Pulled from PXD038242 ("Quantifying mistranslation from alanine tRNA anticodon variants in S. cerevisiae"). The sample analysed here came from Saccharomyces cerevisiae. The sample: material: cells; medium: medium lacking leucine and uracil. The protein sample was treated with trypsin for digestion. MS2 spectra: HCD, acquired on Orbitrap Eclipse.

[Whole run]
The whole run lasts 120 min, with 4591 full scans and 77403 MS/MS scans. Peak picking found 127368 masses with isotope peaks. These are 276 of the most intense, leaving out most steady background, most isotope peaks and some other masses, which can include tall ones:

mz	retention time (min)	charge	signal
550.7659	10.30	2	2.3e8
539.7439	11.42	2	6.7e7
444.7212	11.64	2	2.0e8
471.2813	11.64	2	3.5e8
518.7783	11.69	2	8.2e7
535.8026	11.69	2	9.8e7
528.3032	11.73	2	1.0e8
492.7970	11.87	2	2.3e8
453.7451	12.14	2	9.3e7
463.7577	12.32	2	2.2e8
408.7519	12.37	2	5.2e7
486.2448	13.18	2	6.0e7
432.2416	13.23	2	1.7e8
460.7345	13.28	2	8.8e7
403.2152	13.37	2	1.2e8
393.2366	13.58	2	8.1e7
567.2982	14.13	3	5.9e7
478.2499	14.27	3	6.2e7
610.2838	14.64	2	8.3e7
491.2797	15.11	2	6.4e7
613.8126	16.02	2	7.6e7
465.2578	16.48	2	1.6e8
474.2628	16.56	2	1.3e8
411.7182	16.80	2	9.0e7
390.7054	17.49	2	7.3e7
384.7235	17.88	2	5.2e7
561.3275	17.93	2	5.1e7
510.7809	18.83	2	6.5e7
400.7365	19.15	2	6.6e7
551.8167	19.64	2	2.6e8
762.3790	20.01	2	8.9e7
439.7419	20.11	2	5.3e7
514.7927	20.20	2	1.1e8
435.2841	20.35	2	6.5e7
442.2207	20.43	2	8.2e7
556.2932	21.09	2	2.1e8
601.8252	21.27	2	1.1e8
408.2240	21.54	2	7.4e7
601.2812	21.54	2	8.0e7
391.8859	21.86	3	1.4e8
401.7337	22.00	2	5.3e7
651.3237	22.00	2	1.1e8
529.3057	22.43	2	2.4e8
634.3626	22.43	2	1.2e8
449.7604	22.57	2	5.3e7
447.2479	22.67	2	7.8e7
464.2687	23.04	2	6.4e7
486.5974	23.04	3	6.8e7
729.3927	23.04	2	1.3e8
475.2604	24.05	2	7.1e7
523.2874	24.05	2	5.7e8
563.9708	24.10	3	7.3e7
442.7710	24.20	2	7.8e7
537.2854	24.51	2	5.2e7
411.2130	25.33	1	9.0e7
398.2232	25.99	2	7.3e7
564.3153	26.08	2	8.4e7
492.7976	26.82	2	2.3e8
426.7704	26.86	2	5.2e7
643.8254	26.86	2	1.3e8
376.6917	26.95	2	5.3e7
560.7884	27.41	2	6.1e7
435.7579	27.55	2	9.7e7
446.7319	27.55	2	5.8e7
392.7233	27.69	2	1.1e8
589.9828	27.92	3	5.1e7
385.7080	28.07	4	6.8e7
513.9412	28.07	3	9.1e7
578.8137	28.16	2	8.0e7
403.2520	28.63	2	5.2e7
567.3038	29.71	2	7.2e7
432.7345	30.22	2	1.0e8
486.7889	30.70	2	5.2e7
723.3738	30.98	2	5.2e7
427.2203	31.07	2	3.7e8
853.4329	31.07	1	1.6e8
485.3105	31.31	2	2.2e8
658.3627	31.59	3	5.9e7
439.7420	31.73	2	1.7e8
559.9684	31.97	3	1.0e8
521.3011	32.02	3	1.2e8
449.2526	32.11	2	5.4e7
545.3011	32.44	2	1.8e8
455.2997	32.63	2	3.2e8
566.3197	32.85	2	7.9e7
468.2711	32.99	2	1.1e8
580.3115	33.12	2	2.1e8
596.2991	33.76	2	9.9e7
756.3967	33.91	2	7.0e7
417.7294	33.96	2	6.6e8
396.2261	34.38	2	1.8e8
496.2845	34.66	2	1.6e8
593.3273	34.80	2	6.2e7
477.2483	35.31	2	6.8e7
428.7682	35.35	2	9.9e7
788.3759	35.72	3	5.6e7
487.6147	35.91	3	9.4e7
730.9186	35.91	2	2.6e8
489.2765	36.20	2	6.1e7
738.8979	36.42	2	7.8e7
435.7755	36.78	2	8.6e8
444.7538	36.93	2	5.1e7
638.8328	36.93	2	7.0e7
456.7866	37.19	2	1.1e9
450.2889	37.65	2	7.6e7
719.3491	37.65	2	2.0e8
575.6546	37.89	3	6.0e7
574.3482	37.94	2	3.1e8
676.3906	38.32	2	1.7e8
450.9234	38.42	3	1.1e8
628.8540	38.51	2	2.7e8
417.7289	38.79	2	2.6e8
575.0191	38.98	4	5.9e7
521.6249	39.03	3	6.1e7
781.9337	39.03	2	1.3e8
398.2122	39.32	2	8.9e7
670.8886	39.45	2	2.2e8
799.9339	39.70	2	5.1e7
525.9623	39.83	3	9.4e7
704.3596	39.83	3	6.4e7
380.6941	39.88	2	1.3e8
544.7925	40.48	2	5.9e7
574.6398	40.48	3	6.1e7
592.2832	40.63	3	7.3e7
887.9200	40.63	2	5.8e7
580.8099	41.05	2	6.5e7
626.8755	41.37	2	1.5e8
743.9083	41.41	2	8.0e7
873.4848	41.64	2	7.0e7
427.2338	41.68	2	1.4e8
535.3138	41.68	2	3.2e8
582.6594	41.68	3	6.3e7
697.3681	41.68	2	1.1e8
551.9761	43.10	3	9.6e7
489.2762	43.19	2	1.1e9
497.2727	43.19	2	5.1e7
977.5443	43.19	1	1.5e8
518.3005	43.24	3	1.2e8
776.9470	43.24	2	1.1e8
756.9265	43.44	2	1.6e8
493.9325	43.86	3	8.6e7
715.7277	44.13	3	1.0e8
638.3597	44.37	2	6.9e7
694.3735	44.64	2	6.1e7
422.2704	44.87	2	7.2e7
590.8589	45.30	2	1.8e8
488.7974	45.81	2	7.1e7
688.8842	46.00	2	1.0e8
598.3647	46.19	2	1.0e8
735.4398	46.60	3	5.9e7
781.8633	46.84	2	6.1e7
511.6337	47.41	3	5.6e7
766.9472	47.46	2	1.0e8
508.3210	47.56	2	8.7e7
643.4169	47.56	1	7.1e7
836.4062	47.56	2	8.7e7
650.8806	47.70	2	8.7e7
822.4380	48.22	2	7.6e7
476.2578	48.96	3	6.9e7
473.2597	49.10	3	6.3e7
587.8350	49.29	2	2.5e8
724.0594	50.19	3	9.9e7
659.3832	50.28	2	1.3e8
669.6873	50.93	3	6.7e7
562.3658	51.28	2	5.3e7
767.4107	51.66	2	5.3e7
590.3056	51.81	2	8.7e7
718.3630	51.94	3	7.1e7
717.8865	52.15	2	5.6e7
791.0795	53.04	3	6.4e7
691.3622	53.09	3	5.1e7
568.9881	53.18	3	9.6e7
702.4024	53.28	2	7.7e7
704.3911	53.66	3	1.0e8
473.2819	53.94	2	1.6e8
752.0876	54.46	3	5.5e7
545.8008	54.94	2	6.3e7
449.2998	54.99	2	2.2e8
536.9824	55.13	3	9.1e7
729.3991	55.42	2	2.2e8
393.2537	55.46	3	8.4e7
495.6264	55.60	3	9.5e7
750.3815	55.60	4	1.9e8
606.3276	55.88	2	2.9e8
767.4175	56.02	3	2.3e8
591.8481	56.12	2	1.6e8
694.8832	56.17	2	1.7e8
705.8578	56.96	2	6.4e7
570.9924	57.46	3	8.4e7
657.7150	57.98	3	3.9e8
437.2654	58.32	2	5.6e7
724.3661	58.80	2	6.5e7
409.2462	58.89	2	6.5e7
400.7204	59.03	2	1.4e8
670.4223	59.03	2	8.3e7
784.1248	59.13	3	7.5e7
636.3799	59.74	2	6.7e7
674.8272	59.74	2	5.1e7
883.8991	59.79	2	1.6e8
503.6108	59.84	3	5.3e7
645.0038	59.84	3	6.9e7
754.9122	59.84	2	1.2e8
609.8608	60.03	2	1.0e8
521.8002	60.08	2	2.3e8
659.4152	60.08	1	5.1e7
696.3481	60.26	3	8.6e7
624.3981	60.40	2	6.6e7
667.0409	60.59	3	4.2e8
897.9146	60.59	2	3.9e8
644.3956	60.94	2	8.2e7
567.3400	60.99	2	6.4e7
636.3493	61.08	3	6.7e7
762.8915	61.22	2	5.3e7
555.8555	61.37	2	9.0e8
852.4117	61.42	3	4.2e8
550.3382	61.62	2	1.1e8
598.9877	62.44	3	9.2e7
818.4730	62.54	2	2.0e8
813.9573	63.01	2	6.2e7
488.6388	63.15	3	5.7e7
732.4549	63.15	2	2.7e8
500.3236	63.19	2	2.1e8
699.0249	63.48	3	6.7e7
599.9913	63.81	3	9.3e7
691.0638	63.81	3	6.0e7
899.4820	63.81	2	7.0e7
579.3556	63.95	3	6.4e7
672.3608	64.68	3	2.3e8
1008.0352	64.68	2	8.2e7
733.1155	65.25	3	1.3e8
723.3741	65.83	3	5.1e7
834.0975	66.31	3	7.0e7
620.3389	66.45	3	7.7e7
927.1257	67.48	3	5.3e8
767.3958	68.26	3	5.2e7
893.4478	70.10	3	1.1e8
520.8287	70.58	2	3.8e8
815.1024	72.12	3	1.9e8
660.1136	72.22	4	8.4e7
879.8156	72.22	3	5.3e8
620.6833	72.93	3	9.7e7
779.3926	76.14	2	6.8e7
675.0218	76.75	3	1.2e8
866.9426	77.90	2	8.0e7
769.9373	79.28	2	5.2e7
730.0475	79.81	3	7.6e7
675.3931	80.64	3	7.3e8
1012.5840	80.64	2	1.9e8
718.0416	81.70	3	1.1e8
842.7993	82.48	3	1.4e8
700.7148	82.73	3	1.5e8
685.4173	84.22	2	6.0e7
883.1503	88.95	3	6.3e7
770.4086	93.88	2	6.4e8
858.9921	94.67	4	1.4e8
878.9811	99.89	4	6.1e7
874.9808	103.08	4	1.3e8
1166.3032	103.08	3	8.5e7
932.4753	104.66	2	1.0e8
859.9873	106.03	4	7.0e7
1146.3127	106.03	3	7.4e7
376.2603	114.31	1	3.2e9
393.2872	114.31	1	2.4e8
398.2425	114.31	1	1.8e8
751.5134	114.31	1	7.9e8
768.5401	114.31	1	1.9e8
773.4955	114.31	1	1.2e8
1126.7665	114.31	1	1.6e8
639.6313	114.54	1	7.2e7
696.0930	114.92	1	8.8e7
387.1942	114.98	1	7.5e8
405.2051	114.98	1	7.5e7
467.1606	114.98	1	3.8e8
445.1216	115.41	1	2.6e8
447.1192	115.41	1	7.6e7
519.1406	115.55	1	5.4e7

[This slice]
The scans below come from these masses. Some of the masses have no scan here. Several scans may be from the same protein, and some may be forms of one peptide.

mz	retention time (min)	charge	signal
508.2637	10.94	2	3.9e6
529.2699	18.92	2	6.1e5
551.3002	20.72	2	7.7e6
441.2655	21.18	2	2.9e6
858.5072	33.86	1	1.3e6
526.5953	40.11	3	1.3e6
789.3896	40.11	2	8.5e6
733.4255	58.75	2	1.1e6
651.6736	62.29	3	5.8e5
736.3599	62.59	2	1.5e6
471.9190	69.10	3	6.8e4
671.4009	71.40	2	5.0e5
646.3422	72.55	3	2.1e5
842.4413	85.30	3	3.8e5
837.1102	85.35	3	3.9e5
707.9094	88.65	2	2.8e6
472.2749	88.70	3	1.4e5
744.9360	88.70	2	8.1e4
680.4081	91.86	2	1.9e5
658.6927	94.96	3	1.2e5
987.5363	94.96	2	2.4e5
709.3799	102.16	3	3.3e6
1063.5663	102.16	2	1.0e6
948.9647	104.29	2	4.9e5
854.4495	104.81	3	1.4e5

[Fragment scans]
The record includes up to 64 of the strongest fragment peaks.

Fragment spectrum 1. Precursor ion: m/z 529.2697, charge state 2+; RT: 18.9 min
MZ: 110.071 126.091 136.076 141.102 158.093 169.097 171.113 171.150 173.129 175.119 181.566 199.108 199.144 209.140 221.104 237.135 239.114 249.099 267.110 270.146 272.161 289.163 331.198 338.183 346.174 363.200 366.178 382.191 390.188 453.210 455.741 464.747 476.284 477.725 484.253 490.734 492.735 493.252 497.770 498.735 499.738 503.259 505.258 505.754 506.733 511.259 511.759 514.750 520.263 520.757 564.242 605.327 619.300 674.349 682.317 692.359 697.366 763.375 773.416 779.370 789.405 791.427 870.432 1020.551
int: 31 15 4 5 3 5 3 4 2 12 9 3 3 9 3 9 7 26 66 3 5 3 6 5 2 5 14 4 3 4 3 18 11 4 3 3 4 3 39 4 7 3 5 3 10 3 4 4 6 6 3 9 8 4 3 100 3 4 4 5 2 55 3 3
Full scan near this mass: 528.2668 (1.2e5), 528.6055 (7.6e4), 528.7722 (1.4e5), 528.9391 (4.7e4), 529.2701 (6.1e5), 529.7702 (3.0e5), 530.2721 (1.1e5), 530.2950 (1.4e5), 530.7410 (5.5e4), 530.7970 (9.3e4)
Candidates:
#1 (+42.01)-SHVSEISTR, probability 85%
Source protein: eIF-2-alpha kinase activator GCN1 (GCN1, P33892)
Assignments: 692.359 -> y(6); 267.110 -> b(2); 791.427 -> y(7); 110.071 -> imm H; 249.099 -> b(2)-H2O; 464.747 -> y(8)²⁺; 366.178 -> b(3); 175.119 -> y(1); 476.284 -> y(4); 209.140 -> int. HV-CO; 237.135 -> int. HV; 605.327 -> y(5); 239.114 -> a(2); 520.263 -> parent-H2O²⁺; 520.757 -> parent-NH3²⁺; 363.200 -> y(3); 338.183 -> a(3); 674.349 -> y(6)-H2O; 453.210 -> b(4); 773.416 -> y(7)-H2O; 455.741 -> y(8)-H2O²⁺; 158.093 -> y(1)-NH3; 564.242 -> b(5)-H2O; 346.174 -> y(3)-NH3

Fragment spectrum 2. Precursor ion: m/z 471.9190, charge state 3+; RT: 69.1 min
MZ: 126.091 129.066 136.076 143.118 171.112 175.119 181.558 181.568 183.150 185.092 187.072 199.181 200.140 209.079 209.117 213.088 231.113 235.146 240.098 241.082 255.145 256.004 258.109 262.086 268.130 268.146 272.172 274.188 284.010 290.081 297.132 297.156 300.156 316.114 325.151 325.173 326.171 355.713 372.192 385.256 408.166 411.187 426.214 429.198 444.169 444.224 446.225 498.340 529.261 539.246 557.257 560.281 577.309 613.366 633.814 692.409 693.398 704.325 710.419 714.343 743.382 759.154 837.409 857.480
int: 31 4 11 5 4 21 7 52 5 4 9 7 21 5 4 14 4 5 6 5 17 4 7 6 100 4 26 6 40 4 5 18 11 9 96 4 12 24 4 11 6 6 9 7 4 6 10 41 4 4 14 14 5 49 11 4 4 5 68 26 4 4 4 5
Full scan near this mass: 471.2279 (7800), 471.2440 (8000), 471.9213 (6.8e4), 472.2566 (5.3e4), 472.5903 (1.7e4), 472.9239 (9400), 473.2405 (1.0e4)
Candidates:
#1 LGEEQFPDLIPR, probability 99%
Source protein: eIF-2-alpha kinase activator GCN1 (GCN1, P33892)
Assignments: 710.419 -> y(6); 613.366 -> y(5); 498.340 -> y(4); 272.172 -> y(2); 355.713 -> y(6)²⁺; 175.119 -> y(1); 255.145 -> y(2)-NH3; 557.257 -> b(5); 326.171 -> int. PDL; 385.256 -> y(3); 300.156 -> b(3); 316.114 -> int. GEE; 429.198 -> b(4); 411.187 -> b(4)-H2O; 143.118 -> a(2); 704.325 -> b(6); 857.480 -> y(7); 444.169 -> int. GEEQ; 692.409 -> y(6)-H2O; 529.261 -> a(5); 539.246 -> b(5)-H2O; 693.398 -> y(6)-NH3; 171.112 -> b(2)

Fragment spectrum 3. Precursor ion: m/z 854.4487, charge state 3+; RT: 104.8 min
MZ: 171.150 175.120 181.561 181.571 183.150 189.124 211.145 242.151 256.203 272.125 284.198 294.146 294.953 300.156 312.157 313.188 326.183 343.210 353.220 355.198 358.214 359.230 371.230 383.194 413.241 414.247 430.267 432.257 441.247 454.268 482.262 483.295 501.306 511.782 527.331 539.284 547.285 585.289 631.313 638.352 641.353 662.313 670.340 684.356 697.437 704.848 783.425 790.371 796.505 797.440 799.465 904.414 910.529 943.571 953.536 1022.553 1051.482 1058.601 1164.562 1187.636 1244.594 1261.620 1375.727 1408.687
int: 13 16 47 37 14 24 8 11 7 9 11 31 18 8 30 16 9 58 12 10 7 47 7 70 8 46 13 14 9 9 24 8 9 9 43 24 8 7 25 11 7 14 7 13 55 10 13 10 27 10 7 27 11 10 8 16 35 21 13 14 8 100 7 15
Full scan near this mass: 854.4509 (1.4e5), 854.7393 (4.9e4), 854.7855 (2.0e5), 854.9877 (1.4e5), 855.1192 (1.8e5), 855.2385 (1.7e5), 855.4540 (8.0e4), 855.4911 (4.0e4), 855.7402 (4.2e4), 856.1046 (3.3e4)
Candidates:
#1 VVNDELLK(+42.01)SLFPLFNQDDSGLR, probability 99%
Source protein: eIF-2-alpha kinase activator GCN1 (GCN1, P33892)
Assignments: 1261.620 -> y(11); 414.247 -> y(4)-H2O; 1051.482 -> y(9); 904.414 -> y(8); 631.313 -> y(11)²⁺; 313.188 -> b(3); 175.120 -> y(1); 1022.553 -> b(9)-H2O; 1408.687 -> y(12); 432.257 -> y(4); 662.313 -> y(6); 171.150 -> a(2); 1164.562 -> y(10); 783.425 -> b(7); 353.220 -> int. LK(+42.01)S-H2O; 790.371 -> y(7); 704.848 -> y(12)²⁺; 511.782 -> b(9)-H2O²⁺; 547.285 -> y(5); 953.536 -> b(8); 1244.594 -> y(11)-NH3; 358.214 -> int. LFP; 670.340 -> b(6); 371.230 -> int. LK(+42.01)S

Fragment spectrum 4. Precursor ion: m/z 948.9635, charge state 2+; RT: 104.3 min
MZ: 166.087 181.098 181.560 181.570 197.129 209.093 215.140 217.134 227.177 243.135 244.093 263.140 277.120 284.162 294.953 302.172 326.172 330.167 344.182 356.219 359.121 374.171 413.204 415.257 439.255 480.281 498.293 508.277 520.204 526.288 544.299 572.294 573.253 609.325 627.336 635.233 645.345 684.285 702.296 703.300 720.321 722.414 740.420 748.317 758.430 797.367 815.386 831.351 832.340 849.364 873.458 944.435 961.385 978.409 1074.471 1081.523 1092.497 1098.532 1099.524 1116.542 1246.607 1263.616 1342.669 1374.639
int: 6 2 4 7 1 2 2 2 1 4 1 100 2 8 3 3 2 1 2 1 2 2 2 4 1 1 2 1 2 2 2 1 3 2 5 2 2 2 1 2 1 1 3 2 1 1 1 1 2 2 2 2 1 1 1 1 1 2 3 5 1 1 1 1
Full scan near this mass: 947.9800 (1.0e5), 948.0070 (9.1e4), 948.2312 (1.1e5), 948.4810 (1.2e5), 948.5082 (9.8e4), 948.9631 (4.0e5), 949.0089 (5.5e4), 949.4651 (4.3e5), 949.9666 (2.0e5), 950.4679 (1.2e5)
Candidates:
#1 STILETLDNEFELEPF, probability 99%
Source protein: eIF-2-alpha kinase activator GCN1 (GCN1, P33892)
Assignments: 263.140 -> y(2); 284.162 -> b(3)-H2O; 166.087 -> y(1); 1116.542 -> b(10); 627.336 -> b(6)-H2O; 243.135 -> int. LE; 415.257 -> b(4); 302.172 -> b(3); 740.420 -> b(7)-H2O; 1099.524 -> b(10)-NH3; 544.299 -> b(5); 645.345 -> b(6); 277.120 -> int. EF; 1098.532 -> b(10)-H2O; 215.140 -> int. TI; 344.182 -> int. LET; 326.172 -> int. LET-H2O; 374.171 -> y(3)-H2O; 359.121 -> int. DNE; 520.204 -> int. NEFE; 873.458 -> b(8); 526.288 -> b(5)-H2O; 1374.639 -> b(12)-H2O; 356.219 -> int. ILE; 197.129 -> int. TI-H2O; 244.093 -> int. NE; 758.430 -> b(7); 330.167 -> int. TLD; 1263.616 -> b(11); 227.177 -> int. IL

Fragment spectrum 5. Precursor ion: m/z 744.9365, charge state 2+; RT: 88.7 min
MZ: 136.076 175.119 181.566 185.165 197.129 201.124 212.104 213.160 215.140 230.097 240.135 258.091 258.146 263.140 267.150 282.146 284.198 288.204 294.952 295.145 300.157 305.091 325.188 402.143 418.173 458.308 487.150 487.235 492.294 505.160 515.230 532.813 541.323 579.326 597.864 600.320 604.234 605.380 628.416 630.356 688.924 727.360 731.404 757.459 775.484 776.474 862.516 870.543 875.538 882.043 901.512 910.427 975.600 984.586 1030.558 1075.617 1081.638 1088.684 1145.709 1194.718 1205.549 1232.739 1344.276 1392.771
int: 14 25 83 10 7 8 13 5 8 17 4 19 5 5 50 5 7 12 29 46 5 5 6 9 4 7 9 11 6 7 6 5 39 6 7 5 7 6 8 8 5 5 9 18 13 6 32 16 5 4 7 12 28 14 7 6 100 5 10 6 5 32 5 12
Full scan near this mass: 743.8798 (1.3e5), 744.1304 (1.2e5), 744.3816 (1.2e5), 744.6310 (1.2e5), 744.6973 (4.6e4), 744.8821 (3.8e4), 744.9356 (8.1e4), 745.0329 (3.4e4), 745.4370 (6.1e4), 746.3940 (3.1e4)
Candidates:
#1 FFIPNIEK(+42.01)AVLR, probability 99%
Source protein: eIF-2-alpha kinase activator GCN1 (GCN1, P33892)
Assignments: 1081.638 -> y(9); 267.150 -> a(2); 295.145 -> b(2); 541.323 -> y(9)²⁺; 175.119 -> y(1); 757.459 -> y(6); 870.543 -> y(7); 984.586 -> y(8); 288.204 -> y(2); 628.416 -> y(5); 284.198 -> int. AVL; 597.864 -> y(10)²⁺; 458.308 -> y(4); 1194.718 -> y(10); 325.188 -> int. IPN; 532.813 -> y(9)-NH3²⁺

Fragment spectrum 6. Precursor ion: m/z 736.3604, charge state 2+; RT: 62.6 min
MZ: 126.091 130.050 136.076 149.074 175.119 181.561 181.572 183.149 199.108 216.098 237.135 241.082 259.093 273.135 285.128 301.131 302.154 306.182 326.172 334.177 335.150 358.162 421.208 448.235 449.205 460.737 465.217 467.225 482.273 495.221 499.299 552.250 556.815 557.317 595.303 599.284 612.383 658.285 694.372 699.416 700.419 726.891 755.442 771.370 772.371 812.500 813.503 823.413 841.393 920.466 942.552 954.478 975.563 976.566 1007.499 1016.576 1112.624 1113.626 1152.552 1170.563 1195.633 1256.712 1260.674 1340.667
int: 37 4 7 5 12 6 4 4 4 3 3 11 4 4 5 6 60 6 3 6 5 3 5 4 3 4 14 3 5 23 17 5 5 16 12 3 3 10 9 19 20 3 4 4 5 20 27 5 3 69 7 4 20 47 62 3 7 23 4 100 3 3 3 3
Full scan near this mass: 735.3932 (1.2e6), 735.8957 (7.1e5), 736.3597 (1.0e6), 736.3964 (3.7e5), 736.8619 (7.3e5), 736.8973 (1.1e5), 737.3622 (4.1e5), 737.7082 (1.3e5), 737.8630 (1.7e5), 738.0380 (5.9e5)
Candidates:
#1 MK(+42.01)YSPEVFIC(+57.02)R, probability 99%
Source protein: eIF-2-alpha kinase activator GCN1 (GCN1, P33892)
Assignments: 1170.563 -> y(9); 920.466 -> y(7); 1007.499 -> y(8); 302.154 -> b(2); 126.091 -> imm K(ac)-NH3; 465.217 -> b(3); 175.119 -> y(1); 595.303 -> y(4); 694.372 -> y(5); 136.076 -> imm Y; 306.182 -> int. K(+42.01)Y-CO; 334.177 -> int. K(+42.01)Y; 285.128 -> b(2)-NH3; 335.150 -> y(2); 421.208 -> int. K(+42.01)YS; 552.250 -> b(4); 823.413 -> y(6); 448.235 -> y(3); 1152.552 -> y(9)-H2O; 460.737 -> y(7)²⁺; 326.172 -> int. PEV; 1340.667 -> y(10)

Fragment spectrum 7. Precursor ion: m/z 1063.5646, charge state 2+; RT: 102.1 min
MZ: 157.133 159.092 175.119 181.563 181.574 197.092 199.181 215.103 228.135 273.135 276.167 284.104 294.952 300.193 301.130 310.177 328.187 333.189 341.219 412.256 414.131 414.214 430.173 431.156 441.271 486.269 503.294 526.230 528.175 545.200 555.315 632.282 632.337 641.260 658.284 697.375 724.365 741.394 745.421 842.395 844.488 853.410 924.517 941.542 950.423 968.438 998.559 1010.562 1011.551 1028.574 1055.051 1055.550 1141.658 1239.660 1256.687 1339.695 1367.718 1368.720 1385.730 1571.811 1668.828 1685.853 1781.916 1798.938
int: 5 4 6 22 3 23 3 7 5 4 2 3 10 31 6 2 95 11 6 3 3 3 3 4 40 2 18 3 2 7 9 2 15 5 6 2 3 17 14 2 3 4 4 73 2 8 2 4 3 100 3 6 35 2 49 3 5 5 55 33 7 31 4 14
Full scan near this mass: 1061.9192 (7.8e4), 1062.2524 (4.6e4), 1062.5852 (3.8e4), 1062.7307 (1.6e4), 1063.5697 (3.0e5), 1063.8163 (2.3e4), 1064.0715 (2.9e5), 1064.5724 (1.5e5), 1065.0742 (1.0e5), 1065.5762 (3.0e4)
Candidates:
#1 (+42.01)-TAILNWEDISPVLEK(+42.01)GTR, probability 99%
Source protein: eIF-2-alpha kinase activator GCN1 (GCN1, P33892)
Assignments: 1028.574 -> y(9); 328.187 -> b(3); 941.542 -> y(8); 1385.730 -> y(12); 1256.687 -> y(11); 441.271 -> b(4); 1141.658 -> y(10); 1571.811 -> y(13); 1685.853 -> y(14); 300.193 -> a(3); 197.092 -> b(2)-H2O; 503.294 -> y(4); 741.394 -> b(6); 632.337 -> y(5); 745.421 -> y(6); 1798.938 -> y(15); 333.189 -> y(3); 555.315 -> b(5); 968.438 -> b(8)-NH3; 1668.828 -> y(14)-NH3; 545.200 -> int. NWED; 215.103 -> b(2); 301.130 -> int. NW; 341.219 -> int. ILN; 1055.550 -> parent-NH3²⁺ M+1; 175.119 -> y(1); 228.135 -> int. LN; 1368.720 -> y(12)-H2O M+1; 1367.718 -> y(12)-H2O; 1781.916 -> y(15)-NH3; 1010.562 -> y(9)-H2O; 273.135 -> int. NW-CO; 431.156 -> int. WED; 159.092 -> imm W; 924.517 -> y(8)-NH3; 853.410 -> b(7)-NH3; 1055.051 -> parent-NH3²⁺; 430.173 -> int. NWE; 414.214 -> int. LNW; 724.365 -> b(6)-NH3; 1011.551 -> y(9)-NH3; 412.256 -> int. AILN; 844.488 -> y(7); 310.177 -> b(3)-H2O; 486.269 -> y(4)-NH3; 1239.660 -> y(11)-NH3; 276.167 -> y(2)

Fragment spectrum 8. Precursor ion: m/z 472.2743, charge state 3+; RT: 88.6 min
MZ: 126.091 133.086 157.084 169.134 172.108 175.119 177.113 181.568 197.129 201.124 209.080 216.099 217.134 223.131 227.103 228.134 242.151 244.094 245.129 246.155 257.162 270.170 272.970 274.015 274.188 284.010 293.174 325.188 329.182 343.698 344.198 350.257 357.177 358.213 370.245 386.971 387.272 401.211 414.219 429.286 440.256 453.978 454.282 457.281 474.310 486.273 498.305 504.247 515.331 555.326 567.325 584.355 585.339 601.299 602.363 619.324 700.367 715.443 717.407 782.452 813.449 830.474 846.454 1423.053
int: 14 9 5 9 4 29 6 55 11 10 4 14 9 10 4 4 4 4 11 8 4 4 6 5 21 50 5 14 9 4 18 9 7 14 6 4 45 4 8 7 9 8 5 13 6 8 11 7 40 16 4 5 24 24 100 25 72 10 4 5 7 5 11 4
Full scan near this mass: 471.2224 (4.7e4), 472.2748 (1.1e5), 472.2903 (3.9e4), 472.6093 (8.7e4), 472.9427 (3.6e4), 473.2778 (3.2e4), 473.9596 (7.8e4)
Candidates:
#1 VPFLQDISQLVR, probability 98%
Source protein: eIF-2-alpha kinase activator GCN1 (GCN1, P33892)
Assignments: 602.363 -> y(5); 700.367 -> b(6); 387.272 -> y(3); 515.331 -> y(4); 175.119 -> y(1); 585.339 -> b(5); 601.299 -> int. PFLQD; 274.188 -> y(2); 344.198 -> b(3); 358.213 -> int. PFL; 216.099 -> int. SQ; 457.281 -> b(4); 498.305 -> y(4)-NH3; 197.129 -> b(2); 245.129 -> int. PF; 201.124 -> int. IS; 715.443 -> y(6); 169.134 -> a(2); 217.134 -> int. PF-CO; 329.182 -> int. ISQ; 486.273 -> int. PFLQ; 813.449 -> b(7); 357.177 -> int. LQD; 429.286 -> a(4); 504.247 -> int. FLQD; 370.245 -> y(3)-NH3; 830.474 -> y(7); 293.174 -> y(5)-NH3²⁺; 584.355 -> y(5)-H2O; 257.162 -> y(2)-NH3; 242.151 -> int. LQ; 244.094 -> int. QD; 567.325 -> b(5)-H2O

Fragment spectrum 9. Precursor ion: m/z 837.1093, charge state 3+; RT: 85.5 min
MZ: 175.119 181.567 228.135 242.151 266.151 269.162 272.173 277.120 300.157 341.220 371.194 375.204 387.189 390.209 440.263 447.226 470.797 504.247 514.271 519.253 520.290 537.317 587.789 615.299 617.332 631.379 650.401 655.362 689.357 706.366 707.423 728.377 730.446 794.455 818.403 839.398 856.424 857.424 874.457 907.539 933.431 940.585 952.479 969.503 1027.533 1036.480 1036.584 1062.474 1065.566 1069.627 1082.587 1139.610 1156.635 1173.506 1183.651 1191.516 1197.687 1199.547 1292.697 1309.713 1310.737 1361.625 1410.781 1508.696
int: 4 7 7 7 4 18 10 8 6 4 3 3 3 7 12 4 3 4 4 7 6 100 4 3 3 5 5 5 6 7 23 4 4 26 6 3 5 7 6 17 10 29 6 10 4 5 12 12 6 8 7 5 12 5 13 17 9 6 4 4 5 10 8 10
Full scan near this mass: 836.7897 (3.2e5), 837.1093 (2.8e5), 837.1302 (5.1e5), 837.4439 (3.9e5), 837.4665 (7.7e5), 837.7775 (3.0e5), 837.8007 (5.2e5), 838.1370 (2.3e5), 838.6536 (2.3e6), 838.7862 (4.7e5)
Candidates:
#1 VHNANGISQDYLQEPLVELLTR, probability 90%
Source protein: eIF-2-alpha kinase activator GCN1 (GCN1, P33892)
Assignments: 940.585 -> y(8); 1197.687 -> y(10); 1069.627 -> y(9); 706.366 -> b(7); 1199.547 -> b(11); 1036.480 -> b(10); 631.379 -> y(5); 175.119 -> y(1); 730.446 -> y(6); 470.797 -> y(8)²⁺

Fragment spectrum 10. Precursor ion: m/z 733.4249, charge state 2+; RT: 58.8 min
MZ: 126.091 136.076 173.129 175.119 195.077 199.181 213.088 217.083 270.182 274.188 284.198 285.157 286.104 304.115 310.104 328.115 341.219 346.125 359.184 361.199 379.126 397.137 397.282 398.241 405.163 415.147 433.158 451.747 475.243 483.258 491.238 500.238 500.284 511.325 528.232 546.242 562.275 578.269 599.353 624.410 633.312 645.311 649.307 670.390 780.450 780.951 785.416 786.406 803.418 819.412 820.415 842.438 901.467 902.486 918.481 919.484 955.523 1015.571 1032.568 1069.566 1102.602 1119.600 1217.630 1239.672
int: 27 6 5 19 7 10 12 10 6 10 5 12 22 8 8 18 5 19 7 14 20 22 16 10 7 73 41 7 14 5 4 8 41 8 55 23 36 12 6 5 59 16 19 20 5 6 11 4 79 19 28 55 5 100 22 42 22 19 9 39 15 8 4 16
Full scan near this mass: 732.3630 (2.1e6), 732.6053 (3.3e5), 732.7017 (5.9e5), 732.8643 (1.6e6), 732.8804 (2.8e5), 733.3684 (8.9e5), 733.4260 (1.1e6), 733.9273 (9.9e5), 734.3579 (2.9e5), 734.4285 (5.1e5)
Candidates:
#1 ILK(+42.01)NLGDAVPEVR, probability 99%
Source protein: eIF-2-alpha kinase activator GCN1 (GCN1, P33892)
Assignments: 842.438 -> y(8); 500.284 -> y(4); 1069.566 -> y(10); 126.091 -> imm K(ac)-NH3; 955.523 -> y(9); 670.390 -> y(6); 175.119 -> y(1); 1239.672 -> y(11); 397.282 -> b(3); 285.157 -> int. NLG; 785.416 -> y(7); 398.241 -> int. LK(+42.01)N; 199.181 -> a(2); 274.188 -> y(2); 511.325 -> b(4); 599.353 -> y(5); 341.219 -> b(6)²⁺; 483.258 -> y(4)-NH3; 624.410 -> b(5)

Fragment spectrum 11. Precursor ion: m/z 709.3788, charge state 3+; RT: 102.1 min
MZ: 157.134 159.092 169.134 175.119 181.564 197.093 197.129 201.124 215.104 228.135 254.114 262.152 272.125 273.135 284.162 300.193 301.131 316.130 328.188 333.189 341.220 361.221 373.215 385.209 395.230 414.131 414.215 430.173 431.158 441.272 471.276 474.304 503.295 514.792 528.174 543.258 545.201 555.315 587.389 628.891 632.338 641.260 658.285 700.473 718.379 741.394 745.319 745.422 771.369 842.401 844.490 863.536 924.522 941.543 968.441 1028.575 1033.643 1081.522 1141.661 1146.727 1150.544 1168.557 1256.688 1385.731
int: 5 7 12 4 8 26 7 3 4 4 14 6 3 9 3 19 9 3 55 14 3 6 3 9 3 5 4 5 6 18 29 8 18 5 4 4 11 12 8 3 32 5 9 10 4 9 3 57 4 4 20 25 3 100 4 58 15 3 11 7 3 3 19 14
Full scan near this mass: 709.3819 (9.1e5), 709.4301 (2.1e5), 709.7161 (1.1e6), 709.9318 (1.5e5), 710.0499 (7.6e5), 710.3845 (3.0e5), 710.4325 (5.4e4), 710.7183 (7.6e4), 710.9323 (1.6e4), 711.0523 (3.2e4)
Same neutral mass as scan 7, at another charge and at about the same time. Recurring here: scan 7's y(5), y(6), y(7), y(8), y(9), y(10), y(11) and y(12).
Candidates:
#1 (+42.01)-TAILNWEDISPVLEK(+42.01)GTR, probability 99%
Source protein: eIF-2-alpha kinase activator GCN1 (GCN1, P33892)
Assignments: 941.543 -> y(8); 1028.575 -> y(9); 745.422 -> y(6); 328.188 -> b(3); 632.338 -> y(5); 471.276 -> y(8)²⁺; 197.093 -> b(2)-H2O; 844.490 -> y(7); 300.193 -> a(3); 1256.688 -> y(11); 441.272 -> b(4); 503.295 -> y(4); 1385.731 -> y(12); 333.189 -> y(3); 555.315 -> b(5); 169.134 -> int. PV-CO; 545.201 -> int. NWED; 1141.661 -> y(10); 741.394 -> b(6); 273.135 -> int. NW-CO; 301.131 -> int. NW; 159.092 -> imm W; 197.129 -> int. PV; 431.158 -> int. WED; 514.792 -> y(9)²⁺; 430.173 -> int. NWE; 175.119 -> y(1); 215.104 -> b(2); 228.135 -> int. LN; 968.441 -> b(8)-NH3; 414.215 -> int. LNW; 543.258 -> int. LNWE; 316.130 -> int. WE; 1168.557 -> b(10)-NH3; 341.220 -> int. ILN; 373.215 -> y(6)²⁺; 1081.522 -> b(9)-NH3; 201.124 -> int. IS; 284.162 -> int. SPV; 924.522 -> y(8)-NH3

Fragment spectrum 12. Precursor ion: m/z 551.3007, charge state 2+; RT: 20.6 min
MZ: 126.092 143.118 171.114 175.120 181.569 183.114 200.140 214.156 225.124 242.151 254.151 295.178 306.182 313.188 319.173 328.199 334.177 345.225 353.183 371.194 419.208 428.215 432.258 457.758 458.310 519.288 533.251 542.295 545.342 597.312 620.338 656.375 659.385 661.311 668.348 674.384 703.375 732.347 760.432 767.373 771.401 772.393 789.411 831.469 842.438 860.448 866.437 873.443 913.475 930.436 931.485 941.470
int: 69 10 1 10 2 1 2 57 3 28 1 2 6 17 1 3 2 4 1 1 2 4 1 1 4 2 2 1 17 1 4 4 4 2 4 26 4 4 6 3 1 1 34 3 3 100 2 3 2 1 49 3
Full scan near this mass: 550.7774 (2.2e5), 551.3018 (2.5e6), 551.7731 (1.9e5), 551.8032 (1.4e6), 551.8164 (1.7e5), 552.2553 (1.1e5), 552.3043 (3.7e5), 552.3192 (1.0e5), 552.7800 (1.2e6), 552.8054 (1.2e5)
Candidates:
#1 K(+42.01)AADESLK(+42.01)R, probability 90%
Source protein: eIF-2-alpha kinase activator GCN1 (GCN1, P33892)
Assignments: 860.448 -> y(7); 126.092 -> imm K(ac)-NH3; 214.156 -> a(2); 931.485 -> y(8); 789.411 -> y(6); 242.151 -> b(2); 674.384 -> y(5); 313.188 -> b(3); 545.342 -> y(4); 143.118 -> a(1); 175.120 -> y(1); 345.225 -> y(2); 428.215 -> b(4); 656.375 -> y(5)-H2O; 458.310 -> y(3); 842.438 -> y(7)-H2O; 328.199 -> y(2)-NH3; 225.124 -> b(2)-NH3; 913.475 -> y(8)-H2O; 295.178 -> b(3)-H2O; 542.295 -> parent-H2O²⁺; 771.401 -> y(6)-H2O; 772.393 -> y(6)-NH3

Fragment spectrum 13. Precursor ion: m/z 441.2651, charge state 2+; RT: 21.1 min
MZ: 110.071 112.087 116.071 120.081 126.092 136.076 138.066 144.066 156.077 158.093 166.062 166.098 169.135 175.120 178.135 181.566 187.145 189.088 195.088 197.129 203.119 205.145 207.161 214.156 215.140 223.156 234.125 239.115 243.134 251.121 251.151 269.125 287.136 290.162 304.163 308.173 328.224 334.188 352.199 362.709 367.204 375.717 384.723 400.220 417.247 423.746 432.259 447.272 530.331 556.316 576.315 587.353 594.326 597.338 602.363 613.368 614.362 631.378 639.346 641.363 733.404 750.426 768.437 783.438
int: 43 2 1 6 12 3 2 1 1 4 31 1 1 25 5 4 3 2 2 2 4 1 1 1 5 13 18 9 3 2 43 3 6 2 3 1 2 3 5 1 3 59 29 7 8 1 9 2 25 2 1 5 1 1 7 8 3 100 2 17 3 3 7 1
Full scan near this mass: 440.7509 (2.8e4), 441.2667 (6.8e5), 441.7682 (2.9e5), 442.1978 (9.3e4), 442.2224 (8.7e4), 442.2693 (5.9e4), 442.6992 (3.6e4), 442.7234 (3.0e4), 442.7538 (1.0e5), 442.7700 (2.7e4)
Candidates:
#1 IHTIIER, probability 99%
Source protein: eIF-2-alpha kinase activator GCN1 (GCN1, P33892)
Assignments: 631.378 -> y(5); 375.717 -> y(6)-H2O²⁺; 251.151 -> b(2); 110.071 -> imm H; 384.723 -> y(6)²⁺; 175.120 -> y(1); 530.331 -> y(4); 223.156 -> a(2); 432.259 -> parent-H2O²⁺; 239.115 -> int. HT; 613.368 -> y(5)-H2O; 417.247 -> y(3); 400.220 -> y(3)-NH3; 768.437 -> y(6); 287.136 -> y(2)-NH3; 215.140 -> int. TI; 352.199 -> b(3); 158.093 -> y(1)-NH3; 187.145 -> int. TI-CO; 243.134 -> int. IE; 304.163 -> y(2); 750.426 -> y(6)-H2O; 334.188 -> b(3)-H2O; 197.129 -> int. TI-H2O; 447.272 -> b(4)-H2O; 112.087 -> imm R-NH3; 328.224 -> int. TII

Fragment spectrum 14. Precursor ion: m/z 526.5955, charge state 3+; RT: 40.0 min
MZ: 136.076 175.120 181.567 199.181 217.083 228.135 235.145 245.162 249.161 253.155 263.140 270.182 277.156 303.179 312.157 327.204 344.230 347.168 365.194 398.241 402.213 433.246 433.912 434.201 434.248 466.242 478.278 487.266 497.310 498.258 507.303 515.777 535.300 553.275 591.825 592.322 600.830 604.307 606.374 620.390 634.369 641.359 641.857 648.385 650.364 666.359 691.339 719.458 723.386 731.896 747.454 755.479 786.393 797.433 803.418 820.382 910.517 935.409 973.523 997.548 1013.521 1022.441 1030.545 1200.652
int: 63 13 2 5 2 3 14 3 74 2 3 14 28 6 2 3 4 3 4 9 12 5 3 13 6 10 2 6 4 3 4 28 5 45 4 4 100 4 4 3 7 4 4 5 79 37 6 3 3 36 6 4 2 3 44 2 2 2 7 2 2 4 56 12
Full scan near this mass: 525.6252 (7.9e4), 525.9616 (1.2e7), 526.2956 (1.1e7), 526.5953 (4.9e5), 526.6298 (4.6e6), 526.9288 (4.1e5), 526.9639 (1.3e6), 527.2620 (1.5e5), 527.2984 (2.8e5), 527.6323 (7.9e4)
Candidates:
#1 LLDTLSDESK(+42.01)SGDR, probability 90%
Source protein: eIF-2-alpha kinase activator GCN1 (GCN1, P33892)
Assignments: 434.201 -> y(4); 175.120 -> y(1); 691.339 -> y(6); 199.181 -> a(2); 1022.441 -> y(9); 604.307 -> y(5); 347.168 -> y(3); 820.382 -> y(7); 935.409 -> y(8)

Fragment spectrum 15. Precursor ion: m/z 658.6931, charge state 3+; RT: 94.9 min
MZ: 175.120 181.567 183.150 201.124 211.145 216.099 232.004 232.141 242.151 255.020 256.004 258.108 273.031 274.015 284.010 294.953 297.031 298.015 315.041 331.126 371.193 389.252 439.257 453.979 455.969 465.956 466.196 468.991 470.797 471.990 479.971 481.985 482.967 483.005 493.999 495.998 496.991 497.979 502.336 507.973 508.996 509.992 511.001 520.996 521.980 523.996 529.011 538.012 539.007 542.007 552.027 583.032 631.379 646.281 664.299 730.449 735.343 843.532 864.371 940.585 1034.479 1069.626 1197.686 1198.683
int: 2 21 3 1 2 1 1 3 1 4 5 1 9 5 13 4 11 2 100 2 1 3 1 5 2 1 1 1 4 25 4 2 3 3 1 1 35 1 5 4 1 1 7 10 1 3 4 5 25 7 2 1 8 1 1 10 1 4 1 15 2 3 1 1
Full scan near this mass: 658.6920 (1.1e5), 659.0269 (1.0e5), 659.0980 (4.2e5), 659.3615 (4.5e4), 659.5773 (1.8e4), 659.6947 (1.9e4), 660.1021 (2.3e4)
Relative to scan 9, this peptide measures about 535.25 Da lighter. The peaks in common include scan 9's y(1), y(5), y(6), y(8), y(8)²⁺, y(9) and y(10). Shifted by that mass: that scan's b(11) to 664.299 (b(6) here).
Candidates:
#1 GISQDYLQEPLVELLTR, probability 90%
Source protein: eIF-2-alpha kinase activator GCN1 (GCN1, P33892)
Assignments: 940.585 -> y(8); 730.449 -> y(6); 631.379 -> y(5); 502.336 -> y(4); 470.797 -> y(8)²⁺; 843.532 -> y(7); 1069.626 -> y(9); 389.252 -> y(3); 175.120 -> y(1); 1034.479 -> b(9); 664.299 -> b(6); 1198.683 -> y(10) M+1; 646.281 -> b(6)-H2O; 1197.686 -> y(10)

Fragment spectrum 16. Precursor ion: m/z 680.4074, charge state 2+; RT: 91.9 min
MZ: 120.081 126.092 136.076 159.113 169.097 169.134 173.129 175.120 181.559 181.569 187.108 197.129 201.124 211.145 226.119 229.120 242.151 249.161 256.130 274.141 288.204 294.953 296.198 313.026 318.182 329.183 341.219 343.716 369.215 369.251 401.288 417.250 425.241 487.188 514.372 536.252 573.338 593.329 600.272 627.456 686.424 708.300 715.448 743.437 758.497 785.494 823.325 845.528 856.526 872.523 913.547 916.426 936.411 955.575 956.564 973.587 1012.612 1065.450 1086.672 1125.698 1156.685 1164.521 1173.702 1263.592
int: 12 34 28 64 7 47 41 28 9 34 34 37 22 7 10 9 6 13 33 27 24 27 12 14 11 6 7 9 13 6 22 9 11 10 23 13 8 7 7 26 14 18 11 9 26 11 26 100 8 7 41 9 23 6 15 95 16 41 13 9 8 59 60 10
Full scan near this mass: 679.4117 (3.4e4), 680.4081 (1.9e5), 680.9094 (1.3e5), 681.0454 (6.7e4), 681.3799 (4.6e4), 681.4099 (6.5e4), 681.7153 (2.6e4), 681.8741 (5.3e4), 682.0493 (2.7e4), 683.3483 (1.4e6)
Candidates:
#1 SVSLQSMIILLR, probability 99%
Source protein: eIF-2-alpha kinase activator GCN1 (GCN1, P33892)
Assignments: 845.528 -> y(7); 973.587 -> y(8); 159.113 -> a(2); 1173.702 -> y(10); 173.129 -> int. SL-CO; 187.108 -> b(2); 256.130 -> b(3)-H2O; 175.120 -> y(1); 274.141 -> b(3); 758.497 -> y(6); 627.456 -> y(5); 288.204 -> y(2); 514.372 -> y(4); 401.288 -> y(3); 201.124 -> int. SL; 956.564 -> y(8)-NH3; 1086.672 -> y(9); 369.215 -> b(4)-H2O; 1156.685 -> y(10)-NH3; 169.097 -> b(2)-H2O; 329.183 -> int. SLQ; 955.575 -> y(8)-H2O; 242.151 -> int. LQ

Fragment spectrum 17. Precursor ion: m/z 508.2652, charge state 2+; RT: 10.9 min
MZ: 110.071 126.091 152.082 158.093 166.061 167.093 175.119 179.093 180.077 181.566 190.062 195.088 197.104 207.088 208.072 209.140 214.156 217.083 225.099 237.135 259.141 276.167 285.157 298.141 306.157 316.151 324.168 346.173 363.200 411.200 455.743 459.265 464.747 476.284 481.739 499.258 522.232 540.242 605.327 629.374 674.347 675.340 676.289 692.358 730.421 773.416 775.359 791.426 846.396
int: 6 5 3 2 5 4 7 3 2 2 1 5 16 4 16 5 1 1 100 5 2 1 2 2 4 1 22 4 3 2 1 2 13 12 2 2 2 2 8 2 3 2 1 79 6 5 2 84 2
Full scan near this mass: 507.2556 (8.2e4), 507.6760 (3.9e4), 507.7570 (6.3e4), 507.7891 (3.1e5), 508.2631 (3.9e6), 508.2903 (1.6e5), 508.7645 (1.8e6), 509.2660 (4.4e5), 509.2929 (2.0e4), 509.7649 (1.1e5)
Relative to scan 1, the neutral mass is about 42.01 Da lighter. Recurring here: scan 1's y(1), y(3), y(4), y(5), y(6), y(7) and y(8)²⁺. Moved by the same mass: scan 1's b(2) to 225.099, b(3) to 324.168, b(4) to 411.200.
Candidates:
#1 SHVSEISTR, probability 99%
Source protein: eIF-2-alpha kinase activator GCN1 (GCN1, P33892)
Assignments: 225.099 -> b(2); 791.426 -> y(7); 692.358 -> y(6); 324.168 -> b(3); 197.104 -> a(2); 464.747 -> y(8)²⁺; 476.284 -> y(4); 605.327 -> y(5); 175.119 -> y(1); 110.071 -> imm H; 209.140 -> int. HV-CO; 773.416 -> y(7)-H2O; 237.135 -> int. HV; 306.157 -> b(3)-H2O; 207.088 -> b(2)-H2O; 346.173 -> y(3)-NH3; 363.200 -> y(3); 674.347 -> y(6)-H2O; 259.141 -> y(2)-NH3; 499.258 -> parent-H2O²⁺; 411.200 -> b(4); 522.232 -> b(5)-H2O; 158.093 -> y(1)-NH3; 540.242 -> b(5); 298.141 -> int. VSE-H2O; 316.151 -> int. VSE; 276.167 -> y(2); 217.083 -> int. SE; 455.743 -> y(8)-H2O²⁺

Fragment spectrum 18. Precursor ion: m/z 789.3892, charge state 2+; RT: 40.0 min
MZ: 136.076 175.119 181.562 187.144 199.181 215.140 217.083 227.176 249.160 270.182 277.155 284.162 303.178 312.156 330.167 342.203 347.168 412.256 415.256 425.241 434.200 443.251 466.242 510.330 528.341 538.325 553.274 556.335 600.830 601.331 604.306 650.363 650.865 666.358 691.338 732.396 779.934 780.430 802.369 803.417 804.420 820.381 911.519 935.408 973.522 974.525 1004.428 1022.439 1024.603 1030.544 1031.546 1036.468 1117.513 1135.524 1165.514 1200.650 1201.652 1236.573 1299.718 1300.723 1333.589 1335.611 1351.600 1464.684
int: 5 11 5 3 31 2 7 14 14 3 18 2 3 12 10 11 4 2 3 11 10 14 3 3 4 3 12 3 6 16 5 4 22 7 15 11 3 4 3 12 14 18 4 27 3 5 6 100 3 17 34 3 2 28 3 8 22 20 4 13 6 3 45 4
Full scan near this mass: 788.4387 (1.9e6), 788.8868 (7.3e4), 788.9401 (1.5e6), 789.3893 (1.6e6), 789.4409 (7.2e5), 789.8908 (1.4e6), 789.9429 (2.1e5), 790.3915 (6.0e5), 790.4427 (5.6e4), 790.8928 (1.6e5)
The same neutral mass as scan 14, in a different charge state and at about the same time. Recurring here: scan 14's y(1), y(3), y(4), y(5), y(6), y(7), y(8) and y(9).
Candidates:
#1 LLDTLSDESK(+42.01)SGDR, probability 99%
Source protein: eIF-2-alpha kinase activator GCN1 (GCN1, P33892)
Assignments: 1022.439 -> y(9); 1351.600 -> y(12); 199.181 -> a(2); 1135.524 -> y(10); 935.408 -> y(8); 1236.573 -> y(11); 820.381 -> y(7); 691.338 -> y(6); 227.176 -> b(2); 443.251 -> b(4); 312.156 -> int. LDT-H2O; 425.241 -> b(4)-H2O; 342.203 -> b(3); 175.119 -> y(1); 434.200 -> y(4); 330.167 -> int. LDT; 217.083 -> int. DT; 1333.589 -> y(12)-H2O; 1004.428 -> y(9)-H2O; 604.306 -> y(5); 347.168 -> y(3); 528.341 -> a(5); 1464.684 -> y(13); 187.144 -> int. TL-CO; 415.256 -> a(4); 538.325 -> b(5)-H2O; 802.369 -> y(7)-H2O; 556.335 -> b(5); 215.140 -> int. TL; 1117.513 -> y(10)-H2O

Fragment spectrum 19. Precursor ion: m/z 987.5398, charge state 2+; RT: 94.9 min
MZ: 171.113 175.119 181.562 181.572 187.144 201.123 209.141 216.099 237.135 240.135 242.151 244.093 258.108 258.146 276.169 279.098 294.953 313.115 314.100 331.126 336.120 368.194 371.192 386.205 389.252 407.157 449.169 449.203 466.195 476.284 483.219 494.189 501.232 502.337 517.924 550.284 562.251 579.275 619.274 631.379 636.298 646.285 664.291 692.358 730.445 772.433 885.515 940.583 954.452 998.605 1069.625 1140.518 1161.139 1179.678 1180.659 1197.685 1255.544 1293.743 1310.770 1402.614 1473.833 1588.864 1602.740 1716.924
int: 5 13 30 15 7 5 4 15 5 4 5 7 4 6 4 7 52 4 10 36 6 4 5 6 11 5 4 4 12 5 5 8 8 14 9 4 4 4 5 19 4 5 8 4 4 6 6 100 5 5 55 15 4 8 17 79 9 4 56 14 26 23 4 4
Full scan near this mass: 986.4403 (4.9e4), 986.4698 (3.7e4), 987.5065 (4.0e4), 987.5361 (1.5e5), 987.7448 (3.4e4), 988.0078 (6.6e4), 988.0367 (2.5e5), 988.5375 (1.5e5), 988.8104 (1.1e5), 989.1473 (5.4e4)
Same neutral mass as scan 15, at another charge and at about the same time. Shared peaks include scan 15's y(1), y(3), y(4), y(5), y(6), y(8), y(9) and y(10).
Candidates:
#1 GISQDYLQEPLVELLTR, probability 99%
Source protein: eIF-2-alpha kinase activator GCN1 (GCN1, P33892)
Assignments: 940.583 -> y(8); 1197.685 -> y(10); 1310.770 -> y(11); 1069.625 -> y(9); 331.126 -> int. SQD; 1473.833 -> y(12); 1588.864 -> y(13); 631.379 -> y(5); 1180.659 -> y(10)-NH3; 216.099 -> int. SQ; 502.337 -> y(4); 175.119 -> y(1); 389.252 -> y(3); 501.232 -> b(5); 494.189 -> int. SQDY; 1179.678 -> y(10)-H2O; 664.291 -> b(6); 279.098 -> int. DY; 244.093 -> int. QD; 258.146 -> b(3); 386.205 -> b(4); 646.285 -> b(6)-H2O; 242.151 -> int. LQ; 171.113 -> b(2); 371.192 -> int. LQE; 407.157 -> int. QDY; 483.219 -> b(5)-H2O; 201.123 -> int. IS; 258.108 -> int. QE; 730.445 -> y(6); 313.115 -> int. SQD-H2O; 1716.924 -> y(14); 636.298 -> a(6); 368.194 -> b(4)-H2O; 1293.743 -> y(11)-NH3; 240.135 -> b(3)-H2O; 276.169 -> y(2)

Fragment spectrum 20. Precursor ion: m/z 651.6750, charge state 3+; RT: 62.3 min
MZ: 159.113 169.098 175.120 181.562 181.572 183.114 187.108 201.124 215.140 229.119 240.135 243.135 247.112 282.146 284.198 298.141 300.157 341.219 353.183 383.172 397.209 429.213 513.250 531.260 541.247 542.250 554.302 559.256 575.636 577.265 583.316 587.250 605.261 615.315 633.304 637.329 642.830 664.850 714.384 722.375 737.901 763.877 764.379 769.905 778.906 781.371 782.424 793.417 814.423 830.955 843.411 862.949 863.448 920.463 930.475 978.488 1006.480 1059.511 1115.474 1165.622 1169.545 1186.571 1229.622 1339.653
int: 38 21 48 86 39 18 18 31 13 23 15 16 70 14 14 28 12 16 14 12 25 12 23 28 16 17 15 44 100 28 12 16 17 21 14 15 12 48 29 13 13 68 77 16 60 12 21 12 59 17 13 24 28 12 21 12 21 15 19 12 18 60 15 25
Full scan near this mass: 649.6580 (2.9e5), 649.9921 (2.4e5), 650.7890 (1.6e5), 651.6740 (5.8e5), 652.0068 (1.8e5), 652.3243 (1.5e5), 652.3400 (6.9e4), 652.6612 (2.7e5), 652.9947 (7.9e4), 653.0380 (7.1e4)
Candidates:
#1 LDPAEVVK(+42.01)EHASVIM(+15.99)EK, probability 99%
Source protein: eIF-2-alpha kinase activator GCN1 (GCN1, P33892)
Assignments: 575.636 -> y(15)³⁺; 778.906 -> y(13)²⁺; 814.423 -> y(14)²⁺; 664.850 -> y(11)²⁺; 201.124 -> a(2); 714.384 -> y(12)²⁺; 863.448 -> y(15)²⁺ M+1; 298.141 -> int. PAE; 397.209 -> b(4); 862.949 -> y(15)²⁺; 229.119 -> b(2); 930.475 -> y(8); 615.315 -> y(10)²⁺; 782.424 -> y(14)-CH4SO²⁺; 830.955 -> y(15)-CH4SO²⁺; 769.905 -> y(13)-H2O²⁺; 1229.622 -> y(10); 1059.511 -> y(9); 353.183 -> y(6)-NH3²⁺; 282.146 -> int. AEV-H2O; 722.375 -> y(6); 300.157 -> int. AEV; 583.316 -> y(10)-CH4SO²⁺; 1165.622 -> y(10)-CH4SO; 920.463 -> y(16)²⁺; 793.417 -> y(7)

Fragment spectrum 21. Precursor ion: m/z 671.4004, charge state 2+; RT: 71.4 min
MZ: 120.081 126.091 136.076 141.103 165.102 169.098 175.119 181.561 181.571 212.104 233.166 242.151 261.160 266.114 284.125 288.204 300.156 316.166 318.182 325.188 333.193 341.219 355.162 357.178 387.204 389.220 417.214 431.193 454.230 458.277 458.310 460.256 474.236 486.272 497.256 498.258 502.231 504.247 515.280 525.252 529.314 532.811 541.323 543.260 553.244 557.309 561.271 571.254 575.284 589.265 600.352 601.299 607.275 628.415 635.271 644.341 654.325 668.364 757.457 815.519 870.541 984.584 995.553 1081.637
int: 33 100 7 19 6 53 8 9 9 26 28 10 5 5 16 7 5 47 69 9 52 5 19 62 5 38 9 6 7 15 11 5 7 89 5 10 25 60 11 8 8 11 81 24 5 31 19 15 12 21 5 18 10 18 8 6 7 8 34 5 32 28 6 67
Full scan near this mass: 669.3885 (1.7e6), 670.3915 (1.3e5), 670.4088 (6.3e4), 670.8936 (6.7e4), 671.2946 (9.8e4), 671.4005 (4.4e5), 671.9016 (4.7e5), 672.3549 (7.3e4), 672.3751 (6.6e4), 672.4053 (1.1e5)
Against scan 5, the neutral mass is about 147.07 Da lighter. Shared peaks include that scan's y(2), y(4), y(5), y(6), y(7), y(8), y(9) and y(9)²⁺.
Candidates:
#1 FIPNIEK(+42.01)AVLR, probability 99%
Source protein: eIF-2-alpha kinase activator GCN1 (GCN1, P33892)
Assignments: 126.091 -> imm K(ac)-NH3; 541.323 -> y(9)²⁺; 1081.637 -> y(9); 357.178 -> int. NIE; 757.457 -> y(6); 120.081 -> imm F; 870.541 -> y(7); 984.584 -> y(8); 233.166 -> a(2); 628.415 -> y(5); 458.310 -> y(4); 532.811 -> y(9)-NH3²⁺; 325.188 -> int. IPN; 175.119 -> y(1); 288.204 -> y(2); 454.230 -> int. PNIE; 261.160 -> b(2); 341.219 -> int. K(+42.01)AV

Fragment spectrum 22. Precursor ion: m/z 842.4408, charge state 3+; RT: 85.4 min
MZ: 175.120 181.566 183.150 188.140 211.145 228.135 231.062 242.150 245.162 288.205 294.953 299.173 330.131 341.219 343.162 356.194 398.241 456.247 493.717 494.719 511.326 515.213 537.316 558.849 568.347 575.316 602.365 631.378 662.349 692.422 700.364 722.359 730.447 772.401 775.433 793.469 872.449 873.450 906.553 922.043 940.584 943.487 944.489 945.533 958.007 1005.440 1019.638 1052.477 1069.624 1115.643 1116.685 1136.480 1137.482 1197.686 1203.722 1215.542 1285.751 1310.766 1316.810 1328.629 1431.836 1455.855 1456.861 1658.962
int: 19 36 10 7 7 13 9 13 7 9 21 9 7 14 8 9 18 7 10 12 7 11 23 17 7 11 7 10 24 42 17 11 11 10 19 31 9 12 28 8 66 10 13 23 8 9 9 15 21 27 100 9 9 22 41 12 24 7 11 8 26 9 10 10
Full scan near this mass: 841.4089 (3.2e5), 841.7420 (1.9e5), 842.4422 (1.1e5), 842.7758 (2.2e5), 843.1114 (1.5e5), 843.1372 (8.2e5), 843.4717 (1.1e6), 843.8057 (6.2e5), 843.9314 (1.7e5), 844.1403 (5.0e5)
Candidates:
#1 VH(+15.99)NANGISQDYLQEPLVELLTR, probability 35%
Source protein: eIF-2-alpha kinase activator GCN1 (GCN1, P33892), if the peptide is right
Assignments: 940.584 -> y(8); 1197.686 -> y(10); 1069.624 -> y(9); 175.120 -> y(1); 1052.477 -> b(10); 1215.542 -> b(11); 722.359 -> b(7); 730.447 -> y(6); 631.378 -> y(5); 1328.629 -> b(12); 1310.766 -> y(11)

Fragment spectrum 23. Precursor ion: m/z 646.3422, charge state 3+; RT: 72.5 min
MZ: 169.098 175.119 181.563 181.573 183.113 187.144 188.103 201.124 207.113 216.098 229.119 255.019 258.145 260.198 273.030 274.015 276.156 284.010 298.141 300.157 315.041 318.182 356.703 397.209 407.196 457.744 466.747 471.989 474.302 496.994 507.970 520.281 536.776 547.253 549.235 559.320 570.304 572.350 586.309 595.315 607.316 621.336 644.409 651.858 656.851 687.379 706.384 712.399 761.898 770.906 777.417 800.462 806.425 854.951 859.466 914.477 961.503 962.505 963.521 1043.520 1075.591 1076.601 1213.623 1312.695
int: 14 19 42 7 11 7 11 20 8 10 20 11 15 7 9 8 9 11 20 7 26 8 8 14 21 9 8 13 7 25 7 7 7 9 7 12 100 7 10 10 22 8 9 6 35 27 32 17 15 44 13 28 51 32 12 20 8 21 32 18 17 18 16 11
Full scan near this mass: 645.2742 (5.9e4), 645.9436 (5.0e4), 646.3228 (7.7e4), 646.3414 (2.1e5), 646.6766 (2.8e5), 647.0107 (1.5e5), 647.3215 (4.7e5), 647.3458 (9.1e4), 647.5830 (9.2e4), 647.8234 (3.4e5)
Compared with scan 20, the neutral mass is about 16.00 Da lighter. Shared peaks include that scan's b(2) and b(4). Shifted by that mass: that scan's y(6) to 706.384, y(7) to 777.417, y(8) to 914.477, y(9) to 1043.520, y(10) to 1213.623.
Candidates:
#1 LDPAEVVK(+42.01)EHASVIMEK, probability 99%
Source protein: eIF-2-alpha kinase activator GCN1 (GCN1, P33892)
Assignments: 570.304 -> y(15)³⁺; 806.425 -> y(14)²⁺; 770.906 -> y(13)²⁺; 656.851 -> y(11)²⁺; 854.951 -> y(15)²⁺; 706.384 -> y(6); 607.316 -> y(10)²⁺; 407.196 -> y(3); 298.141 -> int. PAE; 914.477 -> y(8); 229.119 -> b(2); 201.124 -> a(2); 1043.520 -> y(9); 1213.623 -> y(10); 761.898 -> y(13)-H2O²⁺; 258.145 -> y(2)-H2O; 397.209 -> b(4); 777.417 -> y(7); 1312.695 -> y(11); 457.744 -> y(8)²⁺; 276.156 -> y(2); 520.281 -> y(4); 300.157 -> int. AEV

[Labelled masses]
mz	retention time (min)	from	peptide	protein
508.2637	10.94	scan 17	SHVSEISTR	GCN1
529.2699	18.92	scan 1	(+42.01)-SHVSEISTR	GCN1
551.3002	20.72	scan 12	K(+42.01)AADESLK(+42.01)R	GCN1
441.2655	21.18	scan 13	IHTIIER	GCN1
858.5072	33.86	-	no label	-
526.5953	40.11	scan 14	LLDTLSDESK(+42.01)SGDR	GCN1
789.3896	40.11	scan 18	LLDTLSDESK(+42.01)SGDR	GCN1
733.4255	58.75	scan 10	ILK(+42.01)NLGDAVPEVR	GCN1
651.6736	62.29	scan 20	LDPAEVVK(+42.01)EHASVIM(+15.99)EK	GCN1
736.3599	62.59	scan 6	MK(+42.01)YSPEVFIC(+57.02)R	GCN1
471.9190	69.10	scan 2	LGEEQFPDLIPR	GCN1
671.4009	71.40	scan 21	FIPNIEK(+42.01)AVLR	GCN1
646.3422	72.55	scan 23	LDPAEVVK(+42.01)EHASVIMEK	GCN1
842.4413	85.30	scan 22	VH(+15.99)NANGISQDYLQEPLVELLTR (only a guess)	GCN1, if the peptide is right
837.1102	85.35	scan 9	VHNANGISQDYLQEPLVELLTR	GCN1
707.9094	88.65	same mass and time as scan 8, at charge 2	VPFLQDISQLVR	GCN1
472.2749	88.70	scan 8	VPFLQDISQLVR	GCN1
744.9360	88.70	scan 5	FFIPNIEK(+42.01)AVLR	GCN1
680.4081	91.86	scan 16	SVSLQSMIILLR	GCN1
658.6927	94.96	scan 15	GISQDYLQEPLVELLTR	GCN1
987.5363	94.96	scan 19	GISQDYLQEPLVELLTR	GCN1
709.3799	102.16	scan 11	(+42.01)-TAILNWEDISPVLEK(+42.01)GTR	GCN1
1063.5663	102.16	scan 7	(+42.01)-TAILNWEDISPVLEK(+42.01)GTR	GCN1
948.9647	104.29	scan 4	STILETLDNEFELEPF	GCN1
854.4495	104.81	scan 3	VVNDELLK(+42.01)SLFPLFNQDDSGLR	GCN1

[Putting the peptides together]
- Scans 1, 2, 3, 4, 5, 6, 7, 8, 9, 10, 11, 12, 13, 14, 15, 16, 17, 18, 19, 20, 21 and 23: 17 peptides of eIF-2-alpha kinase activator GCN1 (GCN1, P33892). These scans cover residues 2-19, 27-38, 291-302, 351-362, 661-677, 808-816, 894-915, 1052-1078, 1099-1120, 1286-1292, 1414-1426, 1506-1514 and 1638-1663 of its 2672 residues. Scan 22 may belong here too.